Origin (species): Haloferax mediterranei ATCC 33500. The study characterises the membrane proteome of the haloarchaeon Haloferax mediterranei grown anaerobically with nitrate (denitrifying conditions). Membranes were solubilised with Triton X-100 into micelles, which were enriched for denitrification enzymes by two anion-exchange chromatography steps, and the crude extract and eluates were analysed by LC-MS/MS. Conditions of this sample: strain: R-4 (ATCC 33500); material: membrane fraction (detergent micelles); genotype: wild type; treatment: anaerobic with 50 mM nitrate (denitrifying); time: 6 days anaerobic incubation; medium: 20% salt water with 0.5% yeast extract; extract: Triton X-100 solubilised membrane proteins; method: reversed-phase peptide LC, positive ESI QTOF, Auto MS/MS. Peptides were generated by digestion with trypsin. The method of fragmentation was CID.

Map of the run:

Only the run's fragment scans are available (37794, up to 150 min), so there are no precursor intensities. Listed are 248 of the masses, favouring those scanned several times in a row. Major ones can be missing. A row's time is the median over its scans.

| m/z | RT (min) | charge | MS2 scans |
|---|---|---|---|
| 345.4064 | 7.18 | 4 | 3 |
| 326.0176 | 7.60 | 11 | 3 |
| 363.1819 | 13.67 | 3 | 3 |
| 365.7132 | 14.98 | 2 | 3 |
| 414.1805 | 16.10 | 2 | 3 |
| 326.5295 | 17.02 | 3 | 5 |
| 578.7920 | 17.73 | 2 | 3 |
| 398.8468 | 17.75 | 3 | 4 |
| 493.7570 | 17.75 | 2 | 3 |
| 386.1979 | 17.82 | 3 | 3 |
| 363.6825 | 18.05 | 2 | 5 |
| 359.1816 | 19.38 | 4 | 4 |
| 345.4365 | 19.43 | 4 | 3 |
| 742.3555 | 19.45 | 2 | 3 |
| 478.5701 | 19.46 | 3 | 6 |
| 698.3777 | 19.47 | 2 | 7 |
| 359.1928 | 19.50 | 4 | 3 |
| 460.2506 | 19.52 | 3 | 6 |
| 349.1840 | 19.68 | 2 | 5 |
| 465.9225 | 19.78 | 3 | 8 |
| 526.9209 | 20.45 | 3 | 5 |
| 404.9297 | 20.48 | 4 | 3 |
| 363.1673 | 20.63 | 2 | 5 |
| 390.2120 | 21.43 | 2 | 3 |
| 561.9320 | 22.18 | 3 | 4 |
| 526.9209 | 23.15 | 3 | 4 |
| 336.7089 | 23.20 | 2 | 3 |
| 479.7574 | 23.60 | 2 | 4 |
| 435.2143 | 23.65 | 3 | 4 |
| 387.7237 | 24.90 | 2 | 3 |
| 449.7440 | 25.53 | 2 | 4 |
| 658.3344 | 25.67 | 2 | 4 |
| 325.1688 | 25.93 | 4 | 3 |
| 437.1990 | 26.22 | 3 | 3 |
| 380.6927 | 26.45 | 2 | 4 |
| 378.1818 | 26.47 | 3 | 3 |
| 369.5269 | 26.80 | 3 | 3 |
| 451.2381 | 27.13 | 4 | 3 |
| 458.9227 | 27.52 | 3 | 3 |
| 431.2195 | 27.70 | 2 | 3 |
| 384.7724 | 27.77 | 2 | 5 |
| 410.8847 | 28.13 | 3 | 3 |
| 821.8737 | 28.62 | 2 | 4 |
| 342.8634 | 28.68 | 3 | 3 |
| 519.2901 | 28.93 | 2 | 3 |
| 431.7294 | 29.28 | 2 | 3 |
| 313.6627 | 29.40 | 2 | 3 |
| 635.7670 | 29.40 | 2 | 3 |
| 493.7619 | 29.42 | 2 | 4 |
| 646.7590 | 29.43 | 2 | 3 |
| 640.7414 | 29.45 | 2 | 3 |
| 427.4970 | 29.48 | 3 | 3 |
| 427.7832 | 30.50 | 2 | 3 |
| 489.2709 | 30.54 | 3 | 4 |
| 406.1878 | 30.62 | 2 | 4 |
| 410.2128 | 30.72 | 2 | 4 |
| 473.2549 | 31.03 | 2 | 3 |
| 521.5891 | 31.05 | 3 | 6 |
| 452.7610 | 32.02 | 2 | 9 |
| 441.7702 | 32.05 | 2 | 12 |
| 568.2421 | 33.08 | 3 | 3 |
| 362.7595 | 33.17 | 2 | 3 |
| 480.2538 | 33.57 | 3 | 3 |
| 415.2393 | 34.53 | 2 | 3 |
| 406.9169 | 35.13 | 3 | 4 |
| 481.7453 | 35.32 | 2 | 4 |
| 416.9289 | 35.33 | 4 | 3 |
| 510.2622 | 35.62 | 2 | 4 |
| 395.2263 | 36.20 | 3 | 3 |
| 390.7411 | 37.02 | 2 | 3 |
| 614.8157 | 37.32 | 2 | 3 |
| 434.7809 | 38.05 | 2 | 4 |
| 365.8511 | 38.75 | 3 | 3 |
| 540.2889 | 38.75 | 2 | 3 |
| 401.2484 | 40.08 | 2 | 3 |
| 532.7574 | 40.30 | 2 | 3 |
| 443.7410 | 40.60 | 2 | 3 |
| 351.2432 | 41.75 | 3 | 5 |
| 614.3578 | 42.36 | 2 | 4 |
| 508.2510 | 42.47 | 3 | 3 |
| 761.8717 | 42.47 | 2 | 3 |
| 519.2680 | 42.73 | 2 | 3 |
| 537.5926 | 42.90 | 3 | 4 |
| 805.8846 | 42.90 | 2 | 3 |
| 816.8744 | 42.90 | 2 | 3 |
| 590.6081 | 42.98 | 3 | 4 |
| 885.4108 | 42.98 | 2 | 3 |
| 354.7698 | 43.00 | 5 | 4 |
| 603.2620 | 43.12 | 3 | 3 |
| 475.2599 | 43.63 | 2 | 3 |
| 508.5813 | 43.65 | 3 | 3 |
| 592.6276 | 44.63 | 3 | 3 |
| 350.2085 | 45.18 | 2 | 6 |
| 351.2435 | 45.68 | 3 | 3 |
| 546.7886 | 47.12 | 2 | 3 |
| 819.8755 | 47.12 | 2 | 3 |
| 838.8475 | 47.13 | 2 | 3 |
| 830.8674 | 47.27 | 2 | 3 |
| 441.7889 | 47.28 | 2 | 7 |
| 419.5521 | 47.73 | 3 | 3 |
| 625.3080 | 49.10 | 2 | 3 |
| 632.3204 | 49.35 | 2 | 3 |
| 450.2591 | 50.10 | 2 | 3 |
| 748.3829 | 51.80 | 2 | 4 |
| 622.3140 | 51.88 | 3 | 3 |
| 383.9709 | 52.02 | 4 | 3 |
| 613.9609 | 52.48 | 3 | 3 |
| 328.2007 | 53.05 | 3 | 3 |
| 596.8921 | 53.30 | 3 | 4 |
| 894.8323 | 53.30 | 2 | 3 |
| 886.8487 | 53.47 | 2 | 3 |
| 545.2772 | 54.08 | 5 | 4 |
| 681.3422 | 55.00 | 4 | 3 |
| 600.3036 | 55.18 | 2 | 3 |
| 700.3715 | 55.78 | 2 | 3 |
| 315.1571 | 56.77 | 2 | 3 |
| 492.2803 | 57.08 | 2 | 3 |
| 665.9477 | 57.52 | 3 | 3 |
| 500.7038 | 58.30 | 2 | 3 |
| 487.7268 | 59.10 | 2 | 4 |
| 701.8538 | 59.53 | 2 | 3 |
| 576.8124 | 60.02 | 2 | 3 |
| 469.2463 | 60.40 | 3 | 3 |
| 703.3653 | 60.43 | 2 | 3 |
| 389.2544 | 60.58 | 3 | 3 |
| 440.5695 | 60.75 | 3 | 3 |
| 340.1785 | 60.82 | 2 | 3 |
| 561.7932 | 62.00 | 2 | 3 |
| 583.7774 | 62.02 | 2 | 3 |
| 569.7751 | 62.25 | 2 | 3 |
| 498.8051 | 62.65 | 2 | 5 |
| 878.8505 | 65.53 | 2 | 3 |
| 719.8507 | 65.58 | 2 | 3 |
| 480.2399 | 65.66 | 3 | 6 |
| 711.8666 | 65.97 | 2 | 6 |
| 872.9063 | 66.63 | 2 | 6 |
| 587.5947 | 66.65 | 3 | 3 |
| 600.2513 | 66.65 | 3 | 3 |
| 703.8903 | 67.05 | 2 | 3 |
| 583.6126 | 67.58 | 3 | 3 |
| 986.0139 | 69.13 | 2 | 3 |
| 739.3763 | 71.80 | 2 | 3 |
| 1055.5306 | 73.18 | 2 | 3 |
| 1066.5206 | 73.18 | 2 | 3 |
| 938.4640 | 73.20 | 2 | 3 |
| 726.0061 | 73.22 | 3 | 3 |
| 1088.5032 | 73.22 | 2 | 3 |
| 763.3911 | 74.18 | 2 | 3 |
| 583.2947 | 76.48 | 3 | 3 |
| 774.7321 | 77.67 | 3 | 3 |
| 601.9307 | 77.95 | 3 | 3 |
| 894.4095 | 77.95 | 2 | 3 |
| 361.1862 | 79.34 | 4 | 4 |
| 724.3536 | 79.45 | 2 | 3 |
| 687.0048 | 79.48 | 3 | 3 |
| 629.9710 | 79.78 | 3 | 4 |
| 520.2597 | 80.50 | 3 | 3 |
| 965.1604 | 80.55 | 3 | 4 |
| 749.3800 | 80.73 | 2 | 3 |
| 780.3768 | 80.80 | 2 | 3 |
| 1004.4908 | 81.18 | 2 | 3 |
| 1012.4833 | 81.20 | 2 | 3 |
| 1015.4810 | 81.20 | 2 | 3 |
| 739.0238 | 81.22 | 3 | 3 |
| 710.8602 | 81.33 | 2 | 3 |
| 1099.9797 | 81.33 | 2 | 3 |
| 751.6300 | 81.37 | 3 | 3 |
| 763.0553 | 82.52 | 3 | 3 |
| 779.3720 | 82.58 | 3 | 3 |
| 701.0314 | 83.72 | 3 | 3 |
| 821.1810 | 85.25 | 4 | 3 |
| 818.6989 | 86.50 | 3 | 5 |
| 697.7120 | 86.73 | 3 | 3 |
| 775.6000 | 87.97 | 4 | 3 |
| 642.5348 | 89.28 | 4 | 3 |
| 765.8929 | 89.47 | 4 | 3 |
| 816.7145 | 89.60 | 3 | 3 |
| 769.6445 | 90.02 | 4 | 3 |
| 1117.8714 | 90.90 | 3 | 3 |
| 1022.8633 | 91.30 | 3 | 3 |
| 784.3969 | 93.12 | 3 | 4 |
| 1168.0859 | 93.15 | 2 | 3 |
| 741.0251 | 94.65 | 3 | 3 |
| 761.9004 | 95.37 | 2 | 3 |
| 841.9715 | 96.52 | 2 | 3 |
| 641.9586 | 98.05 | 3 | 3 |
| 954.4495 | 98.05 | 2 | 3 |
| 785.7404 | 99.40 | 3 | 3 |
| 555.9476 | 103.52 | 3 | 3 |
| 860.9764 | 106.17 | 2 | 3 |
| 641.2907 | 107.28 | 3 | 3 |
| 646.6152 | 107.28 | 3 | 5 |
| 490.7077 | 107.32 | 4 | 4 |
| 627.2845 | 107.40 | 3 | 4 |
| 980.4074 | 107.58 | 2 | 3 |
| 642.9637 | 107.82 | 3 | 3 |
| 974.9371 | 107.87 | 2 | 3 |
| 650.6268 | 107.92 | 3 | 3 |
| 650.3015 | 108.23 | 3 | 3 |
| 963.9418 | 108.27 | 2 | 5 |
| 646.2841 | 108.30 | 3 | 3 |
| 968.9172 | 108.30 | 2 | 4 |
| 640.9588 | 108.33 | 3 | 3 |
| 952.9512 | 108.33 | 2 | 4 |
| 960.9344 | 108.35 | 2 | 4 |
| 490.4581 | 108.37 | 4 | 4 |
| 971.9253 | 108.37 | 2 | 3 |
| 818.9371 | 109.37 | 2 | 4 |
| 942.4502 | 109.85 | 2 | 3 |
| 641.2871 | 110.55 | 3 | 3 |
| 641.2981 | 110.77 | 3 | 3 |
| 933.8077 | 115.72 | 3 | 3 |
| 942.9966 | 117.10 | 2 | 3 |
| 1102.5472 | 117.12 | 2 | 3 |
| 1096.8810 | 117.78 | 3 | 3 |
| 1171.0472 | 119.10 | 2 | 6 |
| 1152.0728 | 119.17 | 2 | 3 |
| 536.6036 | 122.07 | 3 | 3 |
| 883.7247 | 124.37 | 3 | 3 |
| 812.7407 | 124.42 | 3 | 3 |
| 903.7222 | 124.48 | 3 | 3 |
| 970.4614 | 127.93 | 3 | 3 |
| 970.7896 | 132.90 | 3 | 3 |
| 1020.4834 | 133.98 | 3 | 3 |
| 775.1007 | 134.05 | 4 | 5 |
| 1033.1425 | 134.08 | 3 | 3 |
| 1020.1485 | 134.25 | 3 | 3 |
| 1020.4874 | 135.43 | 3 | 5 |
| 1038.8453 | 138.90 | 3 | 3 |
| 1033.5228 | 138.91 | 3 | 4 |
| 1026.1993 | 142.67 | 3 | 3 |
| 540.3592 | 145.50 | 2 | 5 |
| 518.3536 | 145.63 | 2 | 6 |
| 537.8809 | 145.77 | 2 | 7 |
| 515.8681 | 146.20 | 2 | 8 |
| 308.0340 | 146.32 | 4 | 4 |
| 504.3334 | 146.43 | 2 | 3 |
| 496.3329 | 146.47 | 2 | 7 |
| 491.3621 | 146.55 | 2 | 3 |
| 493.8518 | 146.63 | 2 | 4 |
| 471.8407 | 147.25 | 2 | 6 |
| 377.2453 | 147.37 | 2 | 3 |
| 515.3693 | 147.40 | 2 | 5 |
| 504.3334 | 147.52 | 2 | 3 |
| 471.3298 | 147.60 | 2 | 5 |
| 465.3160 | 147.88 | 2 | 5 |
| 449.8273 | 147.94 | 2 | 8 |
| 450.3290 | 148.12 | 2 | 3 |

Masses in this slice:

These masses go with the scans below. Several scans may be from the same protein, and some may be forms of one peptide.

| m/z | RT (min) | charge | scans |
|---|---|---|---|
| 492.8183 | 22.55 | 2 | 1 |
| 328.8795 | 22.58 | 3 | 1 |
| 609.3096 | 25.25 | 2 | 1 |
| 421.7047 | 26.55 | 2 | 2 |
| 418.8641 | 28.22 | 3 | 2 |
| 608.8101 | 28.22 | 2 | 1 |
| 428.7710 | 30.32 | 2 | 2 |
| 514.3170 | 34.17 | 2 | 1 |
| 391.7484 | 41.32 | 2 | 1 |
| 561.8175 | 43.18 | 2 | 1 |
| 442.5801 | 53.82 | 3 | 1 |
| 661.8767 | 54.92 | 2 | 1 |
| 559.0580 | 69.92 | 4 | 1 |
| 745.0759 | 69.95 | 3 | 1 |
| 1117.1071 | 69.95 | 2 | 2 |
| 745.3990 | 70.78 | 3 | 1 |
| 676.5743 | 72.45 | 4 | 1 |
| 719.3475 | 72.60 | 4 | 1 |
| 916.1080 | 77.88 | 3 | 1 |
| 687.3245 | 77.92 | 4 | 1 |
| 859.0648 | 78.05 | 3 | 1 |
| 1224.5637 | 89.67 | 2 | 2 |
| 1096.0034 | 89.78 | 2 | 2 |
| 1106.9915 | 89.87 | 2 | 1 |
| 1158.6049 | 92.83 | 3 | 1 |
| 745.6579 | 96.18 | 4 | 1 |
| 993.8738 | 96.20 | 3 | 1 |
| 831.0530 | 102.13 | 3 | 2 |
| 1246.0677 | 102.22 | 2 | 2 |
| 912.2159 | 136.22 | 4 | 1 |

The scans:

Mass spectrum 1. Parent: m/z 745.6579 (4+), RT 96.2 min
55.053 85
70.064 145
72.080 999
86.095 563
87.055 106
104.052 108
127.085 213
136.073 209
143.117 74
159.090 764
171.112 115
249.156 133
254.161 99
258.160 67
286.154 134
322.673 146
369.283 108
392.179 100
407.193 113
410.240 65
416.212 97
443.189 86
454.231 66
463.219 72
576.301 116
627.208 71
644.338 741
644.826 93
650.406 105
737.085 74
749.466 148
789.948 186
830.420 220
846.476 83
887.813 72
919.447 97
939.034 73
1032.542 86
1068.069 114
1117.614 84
Annotation: {"70.064": "imm P", "72.080": "imm V", "86.095": "imm L/I", "87.055": "imm N", "136.073": "imm Y", "143.117": "int(VA-CO)", "159.090": "imm W", "171.112": "int(VA)", "249.156": "a2", "254.161": "int(PR)", "258.160": "int(VW-CO)", "286.154": "int(VW)", "322.673": "y6++", "392.179": "b3", "407.193": "y7-NH3++", "463.219": "b4", "576.301": "b5", "644.338": "y6", "644.826": "b12++", "789.948": "y14++", "830.420": "y7", "846.476": "b7", "939.034": "y17++"}
Possible identities:
1. YLDALK(+43.01)VAGENAIPRPVTVVWPQQSGK | tentative
From: Extracellular solute-binding protein (rbsB-2, I3R826), if the peptide is right

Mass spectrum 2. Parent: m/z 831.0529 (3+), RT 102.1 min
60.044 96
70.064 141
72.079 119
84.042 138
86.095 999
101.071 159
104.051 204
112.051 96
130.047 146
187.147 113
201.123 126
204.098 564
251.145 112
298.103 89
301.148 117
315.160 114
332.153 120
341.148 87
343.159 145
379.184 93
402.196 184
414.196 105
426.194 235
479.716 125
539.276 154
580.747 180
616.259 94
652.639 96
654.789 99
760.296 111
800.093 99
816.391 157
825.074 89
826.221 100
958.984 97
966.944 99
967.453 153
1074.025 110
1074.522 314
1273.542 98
Annotation: {"60.044": "imm S", "70.064": "imm P", "86.095": "imm L/I", "101.071": "imm Q", "104.051": "imm M", "204.098": "y2", "301.148": "b2", "332.153": "y3", "402.196": "b3", "414.196": "b7++", "426.194": "int(PEQA)", "479.716": "b8++", "580.747": "b10++", "1273.542": "b11"}
Possible identities:
1. EK(+43.01)TPEQAMSDLASQLEQTEQNA | speculative
2. (+43.01)-EKTPEQAMSDLASQLEQTEQNA | speculative
Too few site-determining ions to place the modification firmly.
From: Extracellular solute-binding protein (rbsB-2, I3R826), if the peptide is right

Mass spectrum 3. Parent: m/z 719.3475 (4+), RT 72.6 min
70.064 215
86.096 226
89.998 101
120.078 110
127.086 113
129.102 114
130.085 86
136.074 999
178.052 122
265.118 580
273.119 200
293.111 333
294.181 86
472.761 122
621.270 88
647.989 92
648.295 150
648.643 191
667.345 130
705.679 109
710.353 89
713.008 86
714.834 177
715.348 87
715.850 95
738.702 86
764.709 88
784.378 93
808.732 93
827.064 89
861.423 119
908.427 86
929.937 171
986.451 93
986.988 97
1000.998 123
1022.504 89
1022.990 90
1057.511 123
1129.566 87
Annotation: {"70.064": "imm P", "86.096": "imm L/I", "129.102": "y1-H2O", "130.085": "y1-NH3", "136.074": "imm Y", "265.118": "a2", "273.119": "int(GTGG)", "293.111": "b2", "472.761": "y8++", "808.732": "y23+++", "861.423": "y25+++", "929.937": "y16++", "1057.511": "y19++"}
Possible identities:
1. YEGTGGPVAALGGWHMTMNPNATDK(+43.01)KK | speculative
2. YEGTGGPVAALGGWHMTMNPNATDKK(+43.01)K | speculative
Too few site-determining ions to place the modification firmly.
From: Extracellular solute-binding protein (rbsB-2, I3R826), if the peptide is right

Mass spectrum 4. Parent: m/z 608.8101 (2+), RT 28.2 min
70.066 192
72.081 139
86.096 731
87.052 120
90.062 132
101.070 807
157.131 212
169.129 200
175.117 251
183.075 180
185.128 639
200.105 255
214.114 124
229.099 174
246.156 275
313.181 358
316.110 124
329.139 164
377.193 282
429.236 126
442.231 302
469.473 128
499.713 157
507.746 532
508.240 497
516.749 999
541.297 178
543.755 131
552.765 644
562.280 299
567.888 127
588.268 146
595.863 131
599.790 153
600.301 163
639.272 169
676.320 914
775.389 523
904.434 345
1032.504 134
Annotation: {"72.081": "imm V", "86.096": "imm L/I", "101.070": "imm Q", "157.131": "a2", "175.117": "y1", "185.128": "b2", "246.156": "y2", "313.181": "b3", "377.193": "y3", "442.231": "b4", "507.746": "y9-H2O++", "508.240": "y9-NH3++", "516.749": "y9++", "541.297": "b5", "543.755": "y10-NH3++", "562.280": "y5", "600.301": "p-NH3++", "676.320": "y6", "775.389": "y7", "904.434": "y8", "1032.504": "y9"}
Possible identities:
1. IAQEVNNAMAR | firm
From: Extracellular solute-binding protein (rbsB-2, I3R826)

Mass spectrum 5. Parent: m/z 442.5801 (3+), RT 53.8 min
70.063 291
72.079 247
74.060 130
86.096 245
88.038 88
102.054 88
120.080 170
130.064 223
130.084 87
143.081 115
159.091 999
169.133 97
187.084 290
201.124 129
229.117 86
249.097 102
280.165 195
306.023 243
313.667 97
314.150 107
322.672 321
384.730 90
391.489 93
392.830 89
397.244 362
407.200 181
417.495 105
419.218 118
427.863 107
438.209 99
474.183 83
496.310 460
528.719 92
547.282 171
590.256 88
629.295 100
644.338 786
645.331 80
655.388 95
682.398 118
Annotation: {"70.063": "imm P", "72.079": "imm V", "74.060": "y1++", "130.084": "y1-NH3", "159.091": "imm W", "169.133": "a2", "201.124": "int(VT)", "280.165": "b3-H2O", "313.667": "y6-H2O++", "322.672": "y6++", "397.244": "b4", "407.200": "y7-NH3++", "419.218": "y4", "496.310": "b5", "547.282": "y5", "644.338": "y6", "682.398": "b6"}
Possible identities:
1. PVTVVWPQQSGK | firm
From: Extracellular solute-binding protein (rbsB-2, I3R826)

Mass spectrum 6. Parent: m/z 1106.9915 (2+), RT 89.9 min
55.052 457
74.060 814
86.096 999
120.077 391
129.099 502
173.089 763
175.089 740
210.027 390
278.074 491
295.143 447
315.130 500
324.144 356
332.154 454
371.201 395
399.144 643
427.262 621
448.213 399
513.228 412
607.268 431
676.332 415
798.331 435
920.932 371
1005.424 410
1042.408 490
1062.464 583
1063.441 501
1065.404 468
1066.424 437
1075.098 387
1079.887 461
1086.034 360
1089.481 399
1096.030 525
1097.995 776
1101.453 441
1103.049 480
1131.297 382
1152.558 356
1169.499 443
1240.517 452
Annotation: {"74.060": "a1", "86.096": "imm L/I", "315.130": "y3-NH3", "332.154": "y3", "1097.995": "p-H2O++", "1169.499": "y10"}
Possible identities:
1. TPEQAMSDLASQLEQTEQNA plus a sodium ion in place of a proton (+21.982 Da), site not determined | tentative
From: Extracellular solute-binding protein (rbsB-2, I3R826), if the peptide is right

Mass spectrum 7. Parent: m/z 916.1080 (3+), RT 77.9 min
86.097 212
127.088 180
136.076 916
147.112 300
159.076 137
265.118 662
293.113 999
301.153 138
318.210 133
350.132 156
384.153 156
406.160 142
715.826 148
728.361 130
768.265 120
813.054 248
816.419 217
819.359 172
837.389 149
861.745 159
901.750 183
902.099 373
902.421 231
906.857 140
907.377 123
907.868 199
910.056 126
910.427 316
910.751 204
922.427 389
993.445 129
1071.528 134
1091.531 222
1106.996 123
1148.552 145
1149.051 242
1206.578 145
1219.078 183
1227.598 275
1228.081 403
Annotation: {"86.097": "imm L/I", "136.076": "imm Y", "147.112": "y1", "159.076": "int(GT)", "265.118": "a2", "293.113": "b2", "318.210": "y2", "350.132": "b3", "715.826": "y12++", "816.419": "y7", "837.389": "y14++", "910.427": "p-NH3+++", "922.427": "y16++", "1091.531": "y20++", "1106.996": "b22++", "1148.552": "y22++", "1149.051": "y22++ iso1", "1219.078": "y24-NH3++", "1227.598": "y24++"}
Possible identities:
1. YEGTGGPVAALGGWHMTMNPNATDK(+43.01)K | speculative
2. YEGTGGPVAALGGWHMTMNPNATDKK(+43.01) | speculative
Too few site-determining ions to place the modification firmly.
From: Extracellular solute-binding protein (rbsB-2, I3R826), if the peptide is right

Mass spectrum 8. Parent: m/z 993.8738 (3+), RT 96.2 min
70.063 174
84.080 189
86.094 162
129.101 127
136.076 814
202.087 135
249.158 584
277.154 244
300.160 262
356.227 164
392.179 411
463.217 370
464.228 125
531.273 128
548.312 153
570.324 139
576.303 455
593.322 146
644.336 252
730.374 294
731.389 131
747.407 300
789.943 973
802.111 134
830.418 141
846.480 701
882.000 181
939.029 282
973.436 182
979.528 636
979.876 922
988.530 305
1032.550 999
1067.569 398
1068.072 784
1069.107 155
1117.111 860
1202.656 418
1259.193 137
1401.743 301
Annotation: {"70.063": "imm P", "84.080": "imm K-NH3", "86.094": "imm L/I", "129.101": "y1-H2O", "136.076": "imm Y", "249.158": "a2", "277.154": "b2", "356.227": "int(ALK(+43.01))", "392.179": "b3", "463.217": "b4", "576.303": "b5", "644.336": "y6", "730.374": "b6-NH3", "747.407": "b6", "789.943": "y14++", "830.418": "y7", "846.480": "b7", "882.000": "y16++", "939.029": "y17++", "1067.569": "y20++", "1068.072": "y20++ iso1", "1117.111": "y21++", "1202.656": "y22++", "1259.193": "y23++", "1401.743": "b13"}
Possible identities:
1. YLDALK(+43.01)VAGENAIPRPVTVVWPQQSGK | tentative
From: Extracellular solute-binding protein (rbsB-2, I3R826), if the peptide is right

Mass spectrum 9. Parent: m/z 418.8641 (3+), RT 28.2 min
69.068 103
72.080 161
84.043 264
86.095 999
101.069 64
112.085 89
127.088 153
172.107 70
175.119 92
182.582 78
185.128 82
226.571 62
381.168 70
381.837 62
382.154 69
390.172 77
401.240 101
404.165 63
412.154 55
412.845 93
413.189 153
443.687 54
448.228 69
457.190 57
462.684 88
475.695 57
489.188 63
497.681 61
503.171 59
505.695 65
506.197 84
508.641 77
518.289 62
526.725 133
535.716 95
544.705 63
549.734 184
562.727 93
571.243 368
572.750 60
Annotation: -
Possible identities: none found

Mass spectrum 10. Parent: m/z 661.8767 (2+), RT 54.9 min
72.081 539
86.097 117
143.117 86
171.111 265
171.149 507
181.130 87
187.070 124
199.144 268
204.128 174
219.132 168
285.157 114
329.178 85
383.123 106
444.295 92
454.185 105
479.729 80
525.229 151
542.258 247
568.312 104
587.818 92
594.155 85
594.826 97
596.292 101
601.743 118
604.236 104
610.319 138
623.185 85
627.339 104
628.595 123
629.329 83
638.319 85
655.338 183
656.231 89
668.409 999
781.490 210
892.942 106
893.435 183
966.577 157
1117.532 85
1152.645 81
Annotation: {"72.081": "imm V", "86.097": "imm L/I", "143.117": "a2", "171.111": "b2", "187.070": "int(GE)", "219.132": "y2", "454.185": "b5-NH3", "525.229": "b6-NH3", "542.258": "b6", "568.312": "y11-NH3++", "594.826": "b12-NH3++", "638.319": "b7-NH3", "655.338": "b7", "668.409": "y6", "781.490": "y7", "966.577": "y9", "1152.645": "y11"}
Possible identities:
1. VAGENAIPRPVTV | good
From: Extracellular solute-binding protein (rbsB-2, I3R826)

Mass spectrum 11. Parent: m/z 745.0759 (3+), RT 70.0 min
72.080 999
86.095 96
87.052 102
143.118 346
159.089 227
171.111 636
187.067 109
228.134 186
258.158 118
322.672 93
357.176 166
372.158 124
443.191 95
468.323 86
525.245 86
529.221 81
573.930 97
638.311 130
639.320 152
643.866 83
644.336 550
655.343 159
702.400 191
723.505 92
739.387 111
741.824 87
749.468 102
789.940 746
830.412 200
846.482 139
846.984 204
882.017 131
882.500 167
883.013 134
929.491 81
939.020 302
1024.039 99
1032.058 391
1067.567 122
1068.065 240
Annotation: {"72.080": "imm V", "86.095": "imm L/I", "143.118": "a2", "159.089": "imm W", "171.111": "b2", "228.134": "b3", "322.672": "y6++", "357.176": "b4", "638.311": "b7-NH3", "643.866": "b13-H2O++", "644.336": "y6", "655.343": "b7", "702.400": "b14++", "739.387": "p-NH3+++", "789.940": "y14++", "830.412": "y7", "846.482": "y15++", "846.984": "y15++ iso1", "882.017": "y16++", "929.491": "y8", "939.020": "y17++", "1032.058": "y19++", "1067.567": "y20++", "1068.065": "y20++ iso1"}
Possible identities:
1. VAGENAIPRPVTVVWPQQSGK | firm
From: Extracellular solute-binding protein (rbsB-2, I3R826)

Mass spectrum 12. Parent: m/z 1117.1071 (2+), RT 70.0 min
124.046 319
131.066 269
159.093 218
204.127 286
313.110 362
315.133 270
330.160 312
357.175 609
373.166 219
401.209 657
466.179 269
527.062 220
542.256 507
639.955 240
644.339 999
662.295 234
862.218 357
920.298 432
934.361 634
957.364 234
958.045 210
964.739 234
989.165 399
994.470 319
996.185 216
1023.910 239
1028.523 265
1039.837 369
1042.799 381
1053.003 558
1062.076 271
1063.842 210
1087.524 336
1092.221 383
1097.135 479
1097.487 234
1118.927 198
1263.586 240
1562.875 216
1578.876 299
Annotation: {"159.093": "imm W", "357.175": "b4", "401.209": "y4-H2O", "542.256": "b6", "644.339": "y6", "1578.876": "y14"}
Possible identities:
1. VAGENAIPRPVTVVWPQQSGK | tentative
From: Extracellular solute-binding protein (rbsB-2, I3R826), if the peptide is right

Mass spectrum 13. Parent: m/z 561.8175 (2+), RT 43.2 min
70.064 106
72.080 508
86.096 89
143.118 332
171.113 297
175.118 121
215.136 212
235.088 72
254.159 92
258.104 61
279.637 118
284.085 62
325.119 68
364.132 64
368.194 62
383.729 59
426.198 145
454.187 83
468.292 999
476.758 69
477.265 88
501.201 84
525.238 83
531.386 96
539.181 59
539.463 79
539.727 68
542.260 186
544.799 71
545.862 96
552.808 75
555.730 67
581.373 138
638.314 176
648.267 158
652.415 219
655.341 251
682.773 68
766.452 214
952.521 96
Compared with scan 10, the neutral mass is about 200.12 Da lighter. Recurring here: that scan's b2, b6 and b7. Shifted by that mass: scan 10's y6 to 468.292 (y4 here), y7 to 581.373 (y5 here), y9 to 766.452 (y7 here), y11 to 952.521 (y9 here).
Annotation: {"70.064": "imm P", "72.080": "imm V", "86.096": "imm L/I", "143.118": "a2", "171.113": "b2", "215.136": "y2", "254.159": "int(PR)", "383.729": "y7++", "454.187": "b5-NH3", "468.292": "y4", "476.758": "y9++", "525.238": "b6-NH3", "542.260": "b6", "552.808": "p-H2O++", "581.373": "y5", "638.314": "b7-NH3", "652.415": "y6", "655.341": "b7", "766.452": "y7", "952.521": "y9"}
Possible identities:
1. VAGENAIPRPV | firm
From: Extracellular solute-binding protein (rbsB-2, I3R826)

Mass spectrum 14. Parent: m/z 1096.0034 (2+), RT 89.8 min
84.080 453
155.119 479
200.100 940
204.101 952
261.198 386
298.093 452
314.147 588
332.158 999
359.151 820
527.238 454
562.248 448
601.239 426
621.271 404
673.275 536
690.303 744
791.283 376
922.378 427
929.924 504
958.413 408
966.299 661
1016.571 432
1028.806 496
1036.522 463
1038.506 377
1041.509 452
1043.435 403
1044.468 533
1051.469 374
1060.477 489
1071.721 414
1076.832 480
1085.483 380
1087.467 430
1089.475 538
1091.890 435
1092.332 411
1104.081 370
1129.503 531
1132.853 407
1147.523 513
Annotation: {"204.101": "y2", "314.147": "y3-H2O", "332.158": "y3", "527.238": "b5", "562.248": "y5", "673.275": "y6-NH3", "690.303": "y6", "1044.468": "b10", "1060.477": "y9", "1087.467": "p-NH3++", "1129.503": "y10-H2O", "1147.523": "y10"}
Possible identities:
1. TPEQAMSDLASQLEQTEQNA | good
From: Extracellular solute-binding protein (rbsB-2, I3R826)

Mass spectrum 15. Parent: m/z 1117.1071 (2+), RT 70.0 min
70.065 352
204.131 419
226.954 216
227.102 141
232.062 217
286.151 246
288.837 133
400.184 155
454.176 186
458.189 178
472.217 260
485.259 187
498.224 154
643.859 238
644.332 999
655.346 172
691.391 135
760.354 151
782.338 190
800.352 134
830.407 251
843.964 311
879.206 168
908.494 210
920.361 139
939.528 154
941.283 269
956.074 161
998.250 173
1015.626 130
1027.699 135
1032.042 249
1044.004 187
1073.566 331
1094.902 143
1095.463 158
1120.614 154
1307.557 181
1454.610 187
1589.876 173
Same neutral mass as scan 11, at another charge and at about the same time. Shared peaks include that scan's b7, y6, y7 and y19++.
Annotation: {"70.065": "imm P", "204.131": "y2", "498.224": "int(PQQSG)", "643.859": "b13-H2O++", "644.332": "y6", "655.346": "b7", "830.407": "y7", "843.964": "b16++", "908.494": "b9", "1032.042": "y19++", "1589.876": "b15"}
Possible identities:
1. VAGENAIPRPVTVVWPQQSGK | good
From: Extracellular solute-binding protein (rbsB-2, I3R826)

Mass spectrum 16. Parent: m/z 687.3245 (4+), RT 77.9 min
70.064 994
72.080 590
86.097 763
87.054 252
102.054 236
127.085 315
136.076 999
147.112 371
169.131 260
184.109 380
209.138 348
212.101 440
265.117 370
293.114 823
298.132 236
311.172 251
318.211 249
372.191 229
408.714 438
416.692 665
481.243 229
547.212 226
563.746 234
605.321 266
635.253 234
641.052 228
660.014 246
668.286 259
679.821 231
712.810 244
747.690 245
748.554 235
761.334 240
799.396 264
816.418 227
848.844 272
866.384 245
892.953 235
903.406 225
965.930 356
Annotation: {"70.064": "imm P", "72.080": "imm V", "86.097": "imm L/I", "87.054": "imm N", "102.054": "imm E", "136.076": "imm Y", "147.112": "y1", "184.109": "int(NP-CO)", "212.101": "int(NP)", "265.117": "a2", "293.114": "b2", "311.172": "int(GGPV)", "318.211": "y2", "408.714": "y7++", "547.212": "b6-H2O", "605.321": "y5", "761.334": "b8", "799.396": "y7-NH3", "816.418": "y7", "903.406": "b10", "965.930": "b19++"}
Possible identities:
1. YEGTGGPVAALGGWHMTMNPNATDK(+43.01)K | speculative
2. YEGTGGPVAALGGWHMTMNPNATDKK(+43.01) | speculative
Too few site-determining ions to place the modification firmly.
From: Extracellular solute-binding protein (rbsB-2, I3R826), if the peptide is right

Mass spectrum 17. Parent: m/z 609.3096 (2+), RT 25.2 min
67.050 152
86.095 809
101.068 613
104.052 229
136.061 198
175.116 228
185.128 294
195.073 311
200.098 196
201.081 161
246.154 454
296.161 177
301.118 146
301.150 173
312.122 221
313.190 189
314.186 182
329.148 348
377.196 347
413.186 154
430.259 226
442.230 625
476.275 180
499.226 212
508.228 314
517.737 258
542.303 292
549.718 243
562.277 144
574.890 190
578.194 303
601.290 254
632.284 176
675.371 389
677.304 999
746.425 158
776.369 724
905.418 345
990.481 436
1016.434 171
Against scan 4, the neutral mass is about 1.00 Da heavier. Shared peaks include scan 4's b2, b4, y1, y2, y3 and y5. Shifted by that mass: that scan's y6 to 677.304, y7 to 776.369, y8 to 905.418.
Annotation: {"86.095": "imm L/I", "104.052": "imm M", "175.116": "y1", "185.128": "b2", "246.154": "y2", "296.161": "b3-NH3", "313.190": "b3", "329.148": "int(AQE)", "377.196": "y3", "442.230": "b4", "508.228": "y9-H2O++", "562.277": "y5", "677.304": "y6", "776.369": "y7", "905.418": "y8", "1016.434": "y9-NH3"}
Possible identities:
1. IAQEVN(+0.98)NAMAR | good
From: Extracellular solute-binding protein (rbsB-2, I3R826)

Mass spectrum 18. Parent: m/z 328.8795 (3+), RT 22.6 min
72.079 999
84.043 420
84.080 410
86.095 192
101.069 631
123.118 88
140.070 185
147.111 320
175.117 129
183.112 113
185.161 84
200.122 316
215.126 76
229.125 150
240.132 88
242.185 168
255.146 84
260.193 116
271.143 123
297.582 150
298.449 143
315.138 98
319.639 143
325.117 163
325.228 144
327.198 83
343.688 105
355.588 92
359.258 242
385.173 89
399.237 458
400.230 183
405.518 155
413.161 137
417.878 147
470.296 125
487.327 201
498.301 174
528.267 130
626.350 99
Annotation: {"72.079": "imm V", "84.043": "imm Q-NH3", "84.080": "imm K-NH3", "86.095": "imm L/I", "101.069": "imm Q", "147.111": "y1", "200.122": "b4++", "240.132": "b2-NH3", "242.185": "y2-H2O", "260.193": "y2", "327.198": "int(VQV)", "399.237": "b4", "470.296": "y4-NH3", "487.327": "y4", "498.301": "b5", "626.350": "b6"}
Possible identities:
1. KQAAVQVLK | firm
From: Extracellular solute-binding protein (rbsB-2, I3R826)

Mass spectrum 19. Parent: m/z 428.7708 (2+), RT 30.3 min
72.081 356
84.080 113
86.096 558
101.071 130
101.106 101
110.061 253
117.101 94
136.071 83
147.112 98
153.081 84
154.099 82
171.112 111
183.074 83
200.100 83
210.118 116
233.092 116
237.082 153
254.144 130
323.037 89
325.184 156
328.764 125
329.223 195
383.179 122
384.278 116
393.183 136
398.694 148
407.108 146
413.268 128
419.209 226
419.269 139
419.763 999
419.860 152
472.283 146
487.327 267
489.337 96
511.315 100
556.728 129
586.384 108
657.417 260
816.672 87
Annotation: {"72.081": "imm V", "84.080": "imm K-NH3", "86.096": "imm L/I", "101.071": "a1", "101.106": "imm K", "147.112": "y1", "171.112": "int(AV)", "183.074": "b2-NH3", "200.100": "b2", "329.223": "y6++", "419.763": "p-H2O++", "487.327": "y4", "586.384": "y5", "657.417": "y6"}
Possible identities:
1. QAAVQVLK | good
From: Extracellular solute-binding protein (rbsB-2, I3R826)

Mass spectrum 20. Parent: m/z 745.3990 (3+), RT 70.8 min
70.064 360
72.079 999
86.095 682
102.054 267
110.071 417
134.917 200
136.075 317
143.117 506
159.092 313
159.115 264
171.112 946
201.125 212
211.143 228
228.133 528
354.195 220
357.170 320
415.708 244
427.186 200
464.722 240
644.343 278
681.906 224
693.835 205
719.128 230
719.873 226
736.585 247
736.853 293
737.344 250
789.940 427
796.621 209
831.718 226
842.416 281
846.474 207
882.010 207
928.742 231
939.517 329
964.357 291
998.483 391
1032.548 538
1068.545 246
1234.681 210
Against scan 11, the neutral mass is about 0.97 Da heavier. Shared peaks include that scan's b2, b3, b4, y6, y14++, y15++ and y16++. Moved by the same mass, divided by the ion's charge: scan 11's y17++ to 939.517, y19++ to 1032.548.
Annotation: {"70.064": "imm P", "72.079": "imm V", "86.095": "imm L/I", "102.054": "imm E", "143.117": "a2", "159.092": "imm W", "171.112": "b2", "201.125": "int(VT)", "211.143": "int(IP)", "228.133": "b3", "357.170": "b4", "415.708": "y7++", "644.343": "y6", "789.940": "y14++", "846.474": "y15++", "882.010": "y16++", "939.517": "y17++", "1032.548": "y19++"}
Possible identities:
1. VAGEN(+0.98)AIPRPVTVVWPQQSGK | fair
From: Extracellular solute-binding protein (rbsB-2, I3R826), if the peptide is right

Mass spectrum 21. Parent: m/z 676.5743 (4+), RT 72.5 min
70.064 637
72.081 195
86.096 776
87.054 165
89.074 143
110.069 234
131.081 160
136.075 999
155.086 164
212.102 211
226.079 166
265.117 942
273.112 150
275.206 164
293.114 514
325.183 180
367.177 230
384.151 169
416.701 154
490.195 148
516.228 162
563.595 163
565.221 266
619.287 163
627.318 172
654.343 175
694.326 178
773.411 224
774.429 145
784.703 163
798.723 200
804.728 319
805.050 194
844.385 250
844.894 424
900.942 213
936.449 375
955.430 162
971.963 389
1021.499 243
Annotation: {"70.064": "imm P", "72.081": "imm V", "86.096": "imm L/I", "87.054": "imm N", "110.069": "imm H", "136.075": "imm Y", "212.102": "int(NP)", "265.117": "a2", "275.206": "y2", "293.114": "b2", "490.195": "b5-H2O", "565.221": "b6", "694.326": "y12++", "773.411": "y7", "844.385": "y15++", "844.894": "y15++ iso1", "900.942": "y16++", "936.449": "y17++", "971.963": "y18++", "1021.499": "y19++"}
Possible identities:
1. YEGTGGPVAALGGWHMTMNPNATDKK | good
From: Extracellular solute-binding protein (rbsB-2, I3R826)

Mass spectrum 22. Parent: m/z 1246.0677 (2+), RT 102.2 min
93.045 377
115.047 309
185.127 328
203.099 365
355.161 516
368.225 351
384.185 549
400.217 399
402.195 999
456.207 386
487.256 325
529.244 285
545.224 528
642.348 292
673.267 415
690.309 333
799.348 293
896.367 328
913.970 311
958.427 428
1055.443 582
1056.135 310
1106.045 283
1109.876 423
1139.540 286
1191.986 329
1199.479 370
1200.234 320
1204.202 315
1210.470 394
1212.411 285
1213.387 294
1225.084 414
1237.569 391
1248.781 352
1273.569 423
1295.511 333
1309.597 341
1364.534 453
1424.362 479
Annotation: {"355.161": "int(PEQ)", "384.185": "b3-H2O", "400.217": "int(LASQ)", "402.195": "b3", "456.207": "int(TPEQ)", "545.224": "y5-NH3", "673.267": "y6-NH3", "690.309": "y6", "958.427": "b8", "1237.569": "p-NH3++", "1273.569": "b11"}
Possible identities:
1. (+43.01)-EKTPEQAMSDLASQLEQTEQNA | tentative
From: Extracellular solute-binding protein (rbsB-2, I3R826), if the peptide is right

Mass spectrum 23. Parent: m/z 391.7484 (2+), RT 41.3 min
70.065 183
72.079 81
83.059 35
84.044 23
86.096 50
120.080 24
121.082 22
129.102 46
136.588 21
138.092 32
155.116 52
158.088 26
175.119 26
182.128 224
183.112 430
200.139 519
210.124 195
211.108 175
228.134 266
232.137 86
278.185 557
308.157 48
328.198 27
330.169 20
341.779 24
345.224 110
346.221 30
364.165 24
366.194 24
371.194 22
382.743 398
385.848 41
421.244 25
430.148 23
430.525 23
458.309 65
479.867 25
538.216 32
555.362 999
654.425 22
Annotation: {"70.065": "imm P", "72.079": "imm V", "84.044": "imm Q-NH3", "86.096": "imm L/I", "175.119": "y1", "200.139": "a2", "210.124": "b2-H2O", "211.108": "b2-NH3", "228.134": "b2", "232.137": "y2", "278.185": "y5++", "308.157": "b3-NH3", "328.198": "y3-NH3", "345.224": "y3", "382.743": "p-H2O++", "421.244": "b4-NH3", "458.309": "y4", "555.362": "y5", "654.425": "y6"}
Possible identities:
1. QVPIIGR | firm
From: Extracellular solute-binding protein (rbsB-2, I3R826)

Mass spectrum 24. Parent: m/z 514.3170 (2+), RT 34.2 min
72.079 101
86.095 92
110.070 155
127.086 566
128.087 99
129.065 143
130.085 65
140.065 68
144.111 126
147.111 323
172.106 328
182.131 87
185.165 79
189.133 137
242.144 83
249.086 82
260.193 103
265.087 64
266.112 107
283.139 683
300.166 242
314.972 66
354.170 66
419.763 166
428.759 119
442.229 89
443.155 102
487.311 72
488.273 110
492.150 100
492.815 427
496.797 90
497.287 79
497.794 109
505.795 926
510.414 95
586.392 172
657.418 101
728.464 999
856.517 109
Against scan 18, the neutral mass is about 43.00 Da heavier. Shared peaks include scan 18's y1 and y2. Shifted by that mass: scan 18's b4 to 442.229.
Annotation: {"72.079": "imm V", "86.095": "imm L/I", "130.085": "y1-NH3", "144.111": "a1", "147.111": "y1", "260.193": "y2", "283.139": "b2-NH3", "300.166": "b2", "354.170": "b3-NH3", "428.759": "y8++", "442.229": "b4", "487.311": "y4", "505.795": "p-NH3++", "586.392": "y5", "657.418": "y6", "728.464": "y7", "856.517": "y8"}
Possible identities:
1. K(+43.01)QAAVQVLK | tentative
2. (+43.01)-KQAAVQVLK | speculative
Too few site-determining ions to place the modification firmly.
From: Extracellular solute-binding protein (rbsB-2, I3R826)

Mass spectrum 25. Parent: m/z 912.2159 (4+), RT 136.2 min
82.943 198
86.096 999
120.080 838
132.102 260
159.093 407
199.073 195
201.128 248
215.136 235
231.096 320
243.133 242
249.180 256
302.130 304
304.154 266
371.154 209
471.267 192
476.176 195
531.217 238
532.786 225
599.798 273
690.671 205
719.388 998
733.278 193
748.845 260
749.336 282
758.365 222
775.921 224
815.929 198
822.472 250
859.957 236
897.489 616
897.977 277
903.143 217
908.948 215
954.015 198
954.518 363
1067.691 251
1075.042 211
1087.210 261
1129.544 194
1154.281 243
Annotation: {"86.096": "imm L/I", "120.080": "imm F", "159.093": "imm W", "215.136": "int(EI-CO)", "243.133": "int(EI)", "476.176": "b4", "719.388": "y13++", "733.278": "b6", "775.921": "y14++", "859.957": "y15-H2O++", "897.489": "y16++", "954.015": "y17++", "954.518": "y17++ iso1"}
Possible identities:
1. TMQDEQFQLDLFEIIGWIPPRPSLLDSEQAK selected as M+1 | tentative
From: Extracellular solute-binding protein (rbsB-2, I3R826), if the peptide is right

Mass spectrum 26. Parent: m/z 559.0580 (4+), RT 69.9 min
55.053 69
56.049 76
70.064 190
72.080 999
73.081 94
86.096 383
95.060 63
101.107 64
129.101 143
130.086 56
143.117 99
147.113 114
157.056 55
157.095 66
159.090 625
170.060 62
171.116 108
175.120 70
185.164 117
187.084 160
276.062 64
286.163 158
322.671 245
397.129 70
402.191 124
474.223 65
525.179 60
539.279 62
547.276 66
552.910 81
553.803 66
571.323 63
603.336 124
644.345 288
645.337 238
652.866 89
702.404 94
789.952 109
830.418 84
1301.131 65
Same neutral mass as scan 11, at another charge and at about the same time. Shared peaks include that scan's b14++, y6, y6++, y7 and y14++.
Annotation: {"70.064": "imm P", "72.080": "imm V", "86.096": "imm L/I", "101.107": "imm K", "129.101": "y1-H2O", "130.086": "y1-NH3", "143.117": "a2", "147.113": "y1", "159.090": "imm W", "322.671": "y6++", "402.191": "y4-NH3", "547.276": "y5", "603.336": "b12++", "644.345": "y6", "652.866": "b13++", "702.404": "b14++", "789.952": "y14++", "830.418": "y7"}
Possible identities:
1. VAGENAIPRPVTVVWPQQSGK | good
From: Extracellular solute-binding protein (rbsB-2, I3R826)

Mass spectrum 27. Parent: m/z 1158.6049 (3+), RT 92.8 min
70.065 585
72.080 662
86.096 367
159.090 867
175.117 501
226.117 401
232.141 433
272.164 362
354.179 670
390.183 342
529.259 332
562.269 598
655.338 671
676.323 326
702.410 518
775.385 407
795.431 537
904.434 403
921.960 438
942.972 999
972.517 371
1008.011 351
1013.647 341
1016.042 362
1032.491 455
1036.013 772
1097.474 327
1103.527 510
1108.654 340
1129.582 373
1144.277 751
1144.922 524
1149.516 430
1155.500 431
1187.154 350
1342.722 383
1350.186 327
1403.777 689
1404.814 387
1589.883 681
Annotation: {"70.065": "imm P", "72.080": "imm V", "86.096": "imm L/I", "159.090": "imm W", "175.117": "y1", "226.117": "int(PQ)", "354.179": "int(PQQ)", "562.269": "y5", "655.338": "b7", "676.323": "y6", "702.410": "b14++", "775.385": "y7", "795.431": "b15++", "904.434": "y8", "942.972": "y17++", "1032.491": "y9", "1036.013": "y18++", "1103.527": "y10", "1403.777": "b14", "1589.883": "b15"}
Possible identities:
1. VAGENAIPRPVTVVWPQQSGK(+43.01)IAQEVNNAMAR | speculative
From: Extracellular solute-binding protein (rbsB-2, I3R826), if the peptide is right

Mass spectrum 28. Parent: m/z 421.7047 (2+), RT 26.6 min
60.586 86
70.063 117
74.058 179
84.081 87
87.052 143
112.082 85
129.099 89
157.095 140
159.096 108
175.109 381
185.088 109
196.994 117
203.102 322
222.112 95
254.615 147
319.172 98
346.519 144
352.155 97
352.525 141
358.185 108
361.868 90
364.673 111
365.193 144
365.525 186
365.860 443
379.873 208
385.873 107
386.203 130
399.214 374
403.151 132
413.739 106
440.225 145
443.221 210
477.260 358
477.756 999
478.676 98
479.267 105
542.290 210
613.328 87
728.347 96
Annotation: {"443.221": "y3", "542.290": "y4", "613.328": "y5"}
Possible identities:
1. GGDAVMHR | good
From: Extracellular solute-binding protein (rbsB-2, I3R826)

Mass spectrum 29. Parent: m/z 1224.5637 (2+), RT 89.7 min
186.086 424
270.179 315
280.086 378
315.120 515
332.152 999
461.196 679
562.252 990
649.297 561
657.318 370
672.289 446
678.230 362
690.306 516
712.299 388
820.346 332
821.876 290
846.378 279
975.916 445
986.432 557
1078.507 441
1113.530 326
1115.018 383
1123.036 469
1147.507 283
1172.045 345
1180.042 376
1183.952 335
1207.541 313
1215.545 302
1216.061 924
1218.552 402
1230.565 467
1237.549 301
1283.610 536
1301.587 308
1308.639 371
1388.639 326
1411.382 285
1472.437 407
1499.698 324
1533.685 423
Relative to scan 14, this peptide measures about 257.12 Da heavier. Shared peaks include scan 14's y3, y5, y6 and y10. Moved by the same mass: that scan's b10 to 1301.587 (b12 here).
Annotation: {"186.086": "y2-H2O", "332.152": "y3", "461.196": "y4", "562.252": "y5", "672.289": "y6-H2O", "690.306": "y6", "1123.036": "b20++", "1147.507": "y10", "1180.042": "b21++", "1215.545": "p-H2O++", "1216.061": "p-NH3++", "1218.552": "y11", "1230.565": "b11", "1283.610": "b12-H2O", "1301.587": "b12", "1388.639": "b13", "1499.698": "b14-NH3", "1533.685": "y14"}
Possible identities:
1. EKTPEQAMSDLASQLEQTEQNA | good
From: Extracellular solute-binding protein (rbsB-2, I3R826)

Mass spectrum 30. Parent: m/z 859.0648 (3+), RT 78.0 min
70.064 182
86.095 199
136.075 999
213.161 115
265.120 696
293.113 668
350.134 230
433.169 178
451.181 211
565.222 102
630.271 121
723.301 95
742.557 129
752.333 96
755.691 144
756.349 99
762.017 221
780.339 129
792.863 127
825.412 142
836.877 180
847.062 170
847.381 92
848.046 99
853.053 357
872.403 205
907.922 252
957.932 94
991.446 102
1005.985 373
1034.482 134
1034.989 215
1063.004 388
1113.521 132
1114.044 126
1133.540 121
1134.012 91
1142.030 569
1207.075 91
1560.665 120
Relative to scan 21, this peptide measures about 128.10 Da lighter. Shared peaks include scan 21's b2 and b6. Moved by the same mass, divided by the ion's charge: scan 21's y12++ to 630.271 (y11++ here), y15++ to 780.339 (y14++ here), y16++ to 836.877 (y15++ here), y17++ to 872.403 (y16++ here), y18++ to 907.922 (y17++ here).
Annotation: {"70.064": "imm P", "86.095": "imm L/I", "136.075": "imm Y", "265.120": "a2", "293.113": "b2", "350.134": "b3", "433.169": "b4-H2O", "451.181": "b4", "565.222": "b6", "630.271": "y11++", "780.339": "y14++", "792.863": "b16++", "836.877": "y15++", "853.053": "p-H2O+++", "872.403": "y16++", "907.922": "y17++", "991.446": "y9", "1005.985": "y19++", "1034.482": "y20++", "1034.989": "y20++ iso1", "1063.004": "y21++", "1113.521": "y22++", "1142.030": "y23++"}
Possible identities:
1. YEGTGGPVAALGGWHMTMNPNATDK | good
From: Extracellular solute-binding protein (rbsB-2, I3R826)

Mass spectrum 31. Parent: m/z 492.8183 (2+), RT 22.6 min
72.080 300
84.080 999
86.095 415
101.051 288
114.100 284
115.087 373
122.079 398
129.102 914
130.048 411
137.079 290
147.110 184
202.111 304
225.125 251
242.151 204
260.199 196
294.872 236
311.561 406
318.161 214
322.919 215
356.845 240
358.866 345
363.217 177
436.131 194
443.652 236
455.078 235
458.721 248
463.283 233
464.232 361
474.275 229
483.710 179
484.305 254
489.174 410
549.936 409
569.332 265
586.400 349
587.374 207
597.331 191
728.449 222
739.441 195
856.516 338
Annotation: {"72.080": "imm V", "84.080": "imm K-NH3", "86.095": "imm L/I", "129.102": "y1-H2O", "147.110": "y1", "260.199": "y2", "363.217": "b7++", "484.305": "p-NH3++", "586.400": "y5", "856.516": "y8"}
Possible identities:
1. KQAAVQVLK | firm
From: Extracellular solute-binding protein (rbsB-2, I3R826)

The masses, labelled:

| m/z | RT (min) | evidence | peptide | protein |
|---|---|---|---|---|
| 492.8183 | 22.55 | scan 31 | KQAAVQVLK | rbsB-2 |
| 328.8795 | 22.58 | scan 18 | KQAAVQVLK | rbsB-2 |
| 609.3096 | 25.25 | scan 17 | IAQEVN(+0.98)NAMAR | rbsB-2 |
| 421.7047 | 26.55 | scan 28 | GGDAVMHR | rbsB-2 |
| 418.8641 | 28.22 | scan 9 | not assigned | - |
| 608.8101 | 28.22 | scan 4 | IAQEVNNAMAR | rbsB-2 |
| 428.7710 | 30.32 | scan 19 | QAAVQVLK | rbsB-2 |
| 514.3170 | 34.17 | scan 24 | K(+43.01)QAAVQVLK (site uncertain) | rbsB-2 |
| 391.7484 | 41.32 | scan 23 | QVPIIGR | rbsB-2 |
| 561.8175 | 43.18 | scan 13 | VAGENAIPRPV | rbsB-2 |
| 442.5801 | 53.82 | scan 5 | PVTVVWPQQSGK | rbsB-2 |
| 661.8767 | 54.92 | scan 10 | VAGENAIPRPVTV | rbsB-2 |
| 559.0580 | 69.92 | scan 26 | VAGENAIPRPVTVVWPQQSGK | rbsB-2 |
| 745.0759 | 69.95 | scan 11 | VAGENAIPRPVTVVWPQQSGK | rbsB-2 |
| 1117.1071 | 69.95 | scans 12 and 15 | VAGENAIPRPVTVVWPQQSGK | rbsB-2 |
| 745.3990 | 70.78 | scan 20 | VAGEN(+0.98)AIPRPVTVVWPQQSGK (uncertain) | rbsB-2, if the peptide is right |
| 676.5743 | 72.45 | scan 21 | YEGTGGPVAALGGWHMTMNPNATDKK | rbsB-2 |
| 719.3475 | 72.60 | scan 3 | YEGTGGPVAALGGWHMTMNPNATDK(+43.01)KK (only a guess) | rbsB-2, if the peptide is right |
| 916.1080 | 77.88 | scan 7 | YEGTGGPVAALGGWHMTMNPNATDK(+43.01)K (only a guess) | rbsB-2, if the peptide is right |
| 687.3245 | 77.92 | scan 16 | YEGTGGPVAALGGWHMTMNPNATDK(+43.01)K (only a guess) | rbsB-2, if the peptide is right |
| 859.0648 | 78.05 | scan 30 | YEGTGGPVAALGGWHMTMNPNATDK | rbsB-2 |
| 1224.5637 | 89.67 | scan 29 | EKTPEQAMSDLASQLEQTEQNA | rbsB-2 |
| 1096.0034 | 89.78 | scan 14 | TPEQAMSDLASQLEQTEQNA | rbsB-2 |
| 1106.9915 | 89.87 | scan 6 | TPEQAMSDLASQLEQTEQNA plus a sodium ion in place of a proton (+21.982 Da), site not determined (only a guess) | rbsB-2, if the peptide is right |
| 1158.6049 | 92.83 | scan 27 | VAGENAIPRPVTVVWPQQSGK(+43.01)IAQEVNNAMAR (only a guess) | rbsB-2, if the peptide is right |
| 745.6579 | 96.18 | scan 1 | YLDALK(+43.01)VAGENAIPRPVTVVWPQQSGK (only a guess) | rbsB-2, if the peptide is right |
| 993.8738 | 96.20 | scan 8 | YLDALK(+43.01)VAGENAIPRPVTVVWPQQSGK (only a guess) | rbsB-2, if the peptide is right |
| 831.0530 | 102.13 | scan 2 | EK(+43.01)TPEQAMSDLASQLEQTEQNA (only a guess) | rbsB-2, if the peptide is right |
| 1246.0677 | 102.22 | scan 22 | (+43.01)-EKTPEQAMSDLASQLEQTEQNA (only a guess) | rbsB-2, if the peptide is right |
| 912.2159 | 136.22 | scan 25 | TMQDEQFQLDLFEIIGWIPPRPSLLDSEQAK selected as M+1 (uncertain) | rbsB-2, if the peptide is right |

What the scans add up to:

- Scans 4, 5, 10, 11, 13, 14, 15, 17, 18, 19, 21, 23, 24, 26, 28, 29, 30 and 31: 13 peptides of Extracellular solute-binding protein (rbsB-2, I3R826). These scans cover residues 330-337, 379-413, 445-451 and 458-511 of its 511 residues. Scans 1, 2, 3, 6, 7, 8, 12, 16, 20, 22, 25 and 27 may belong here too.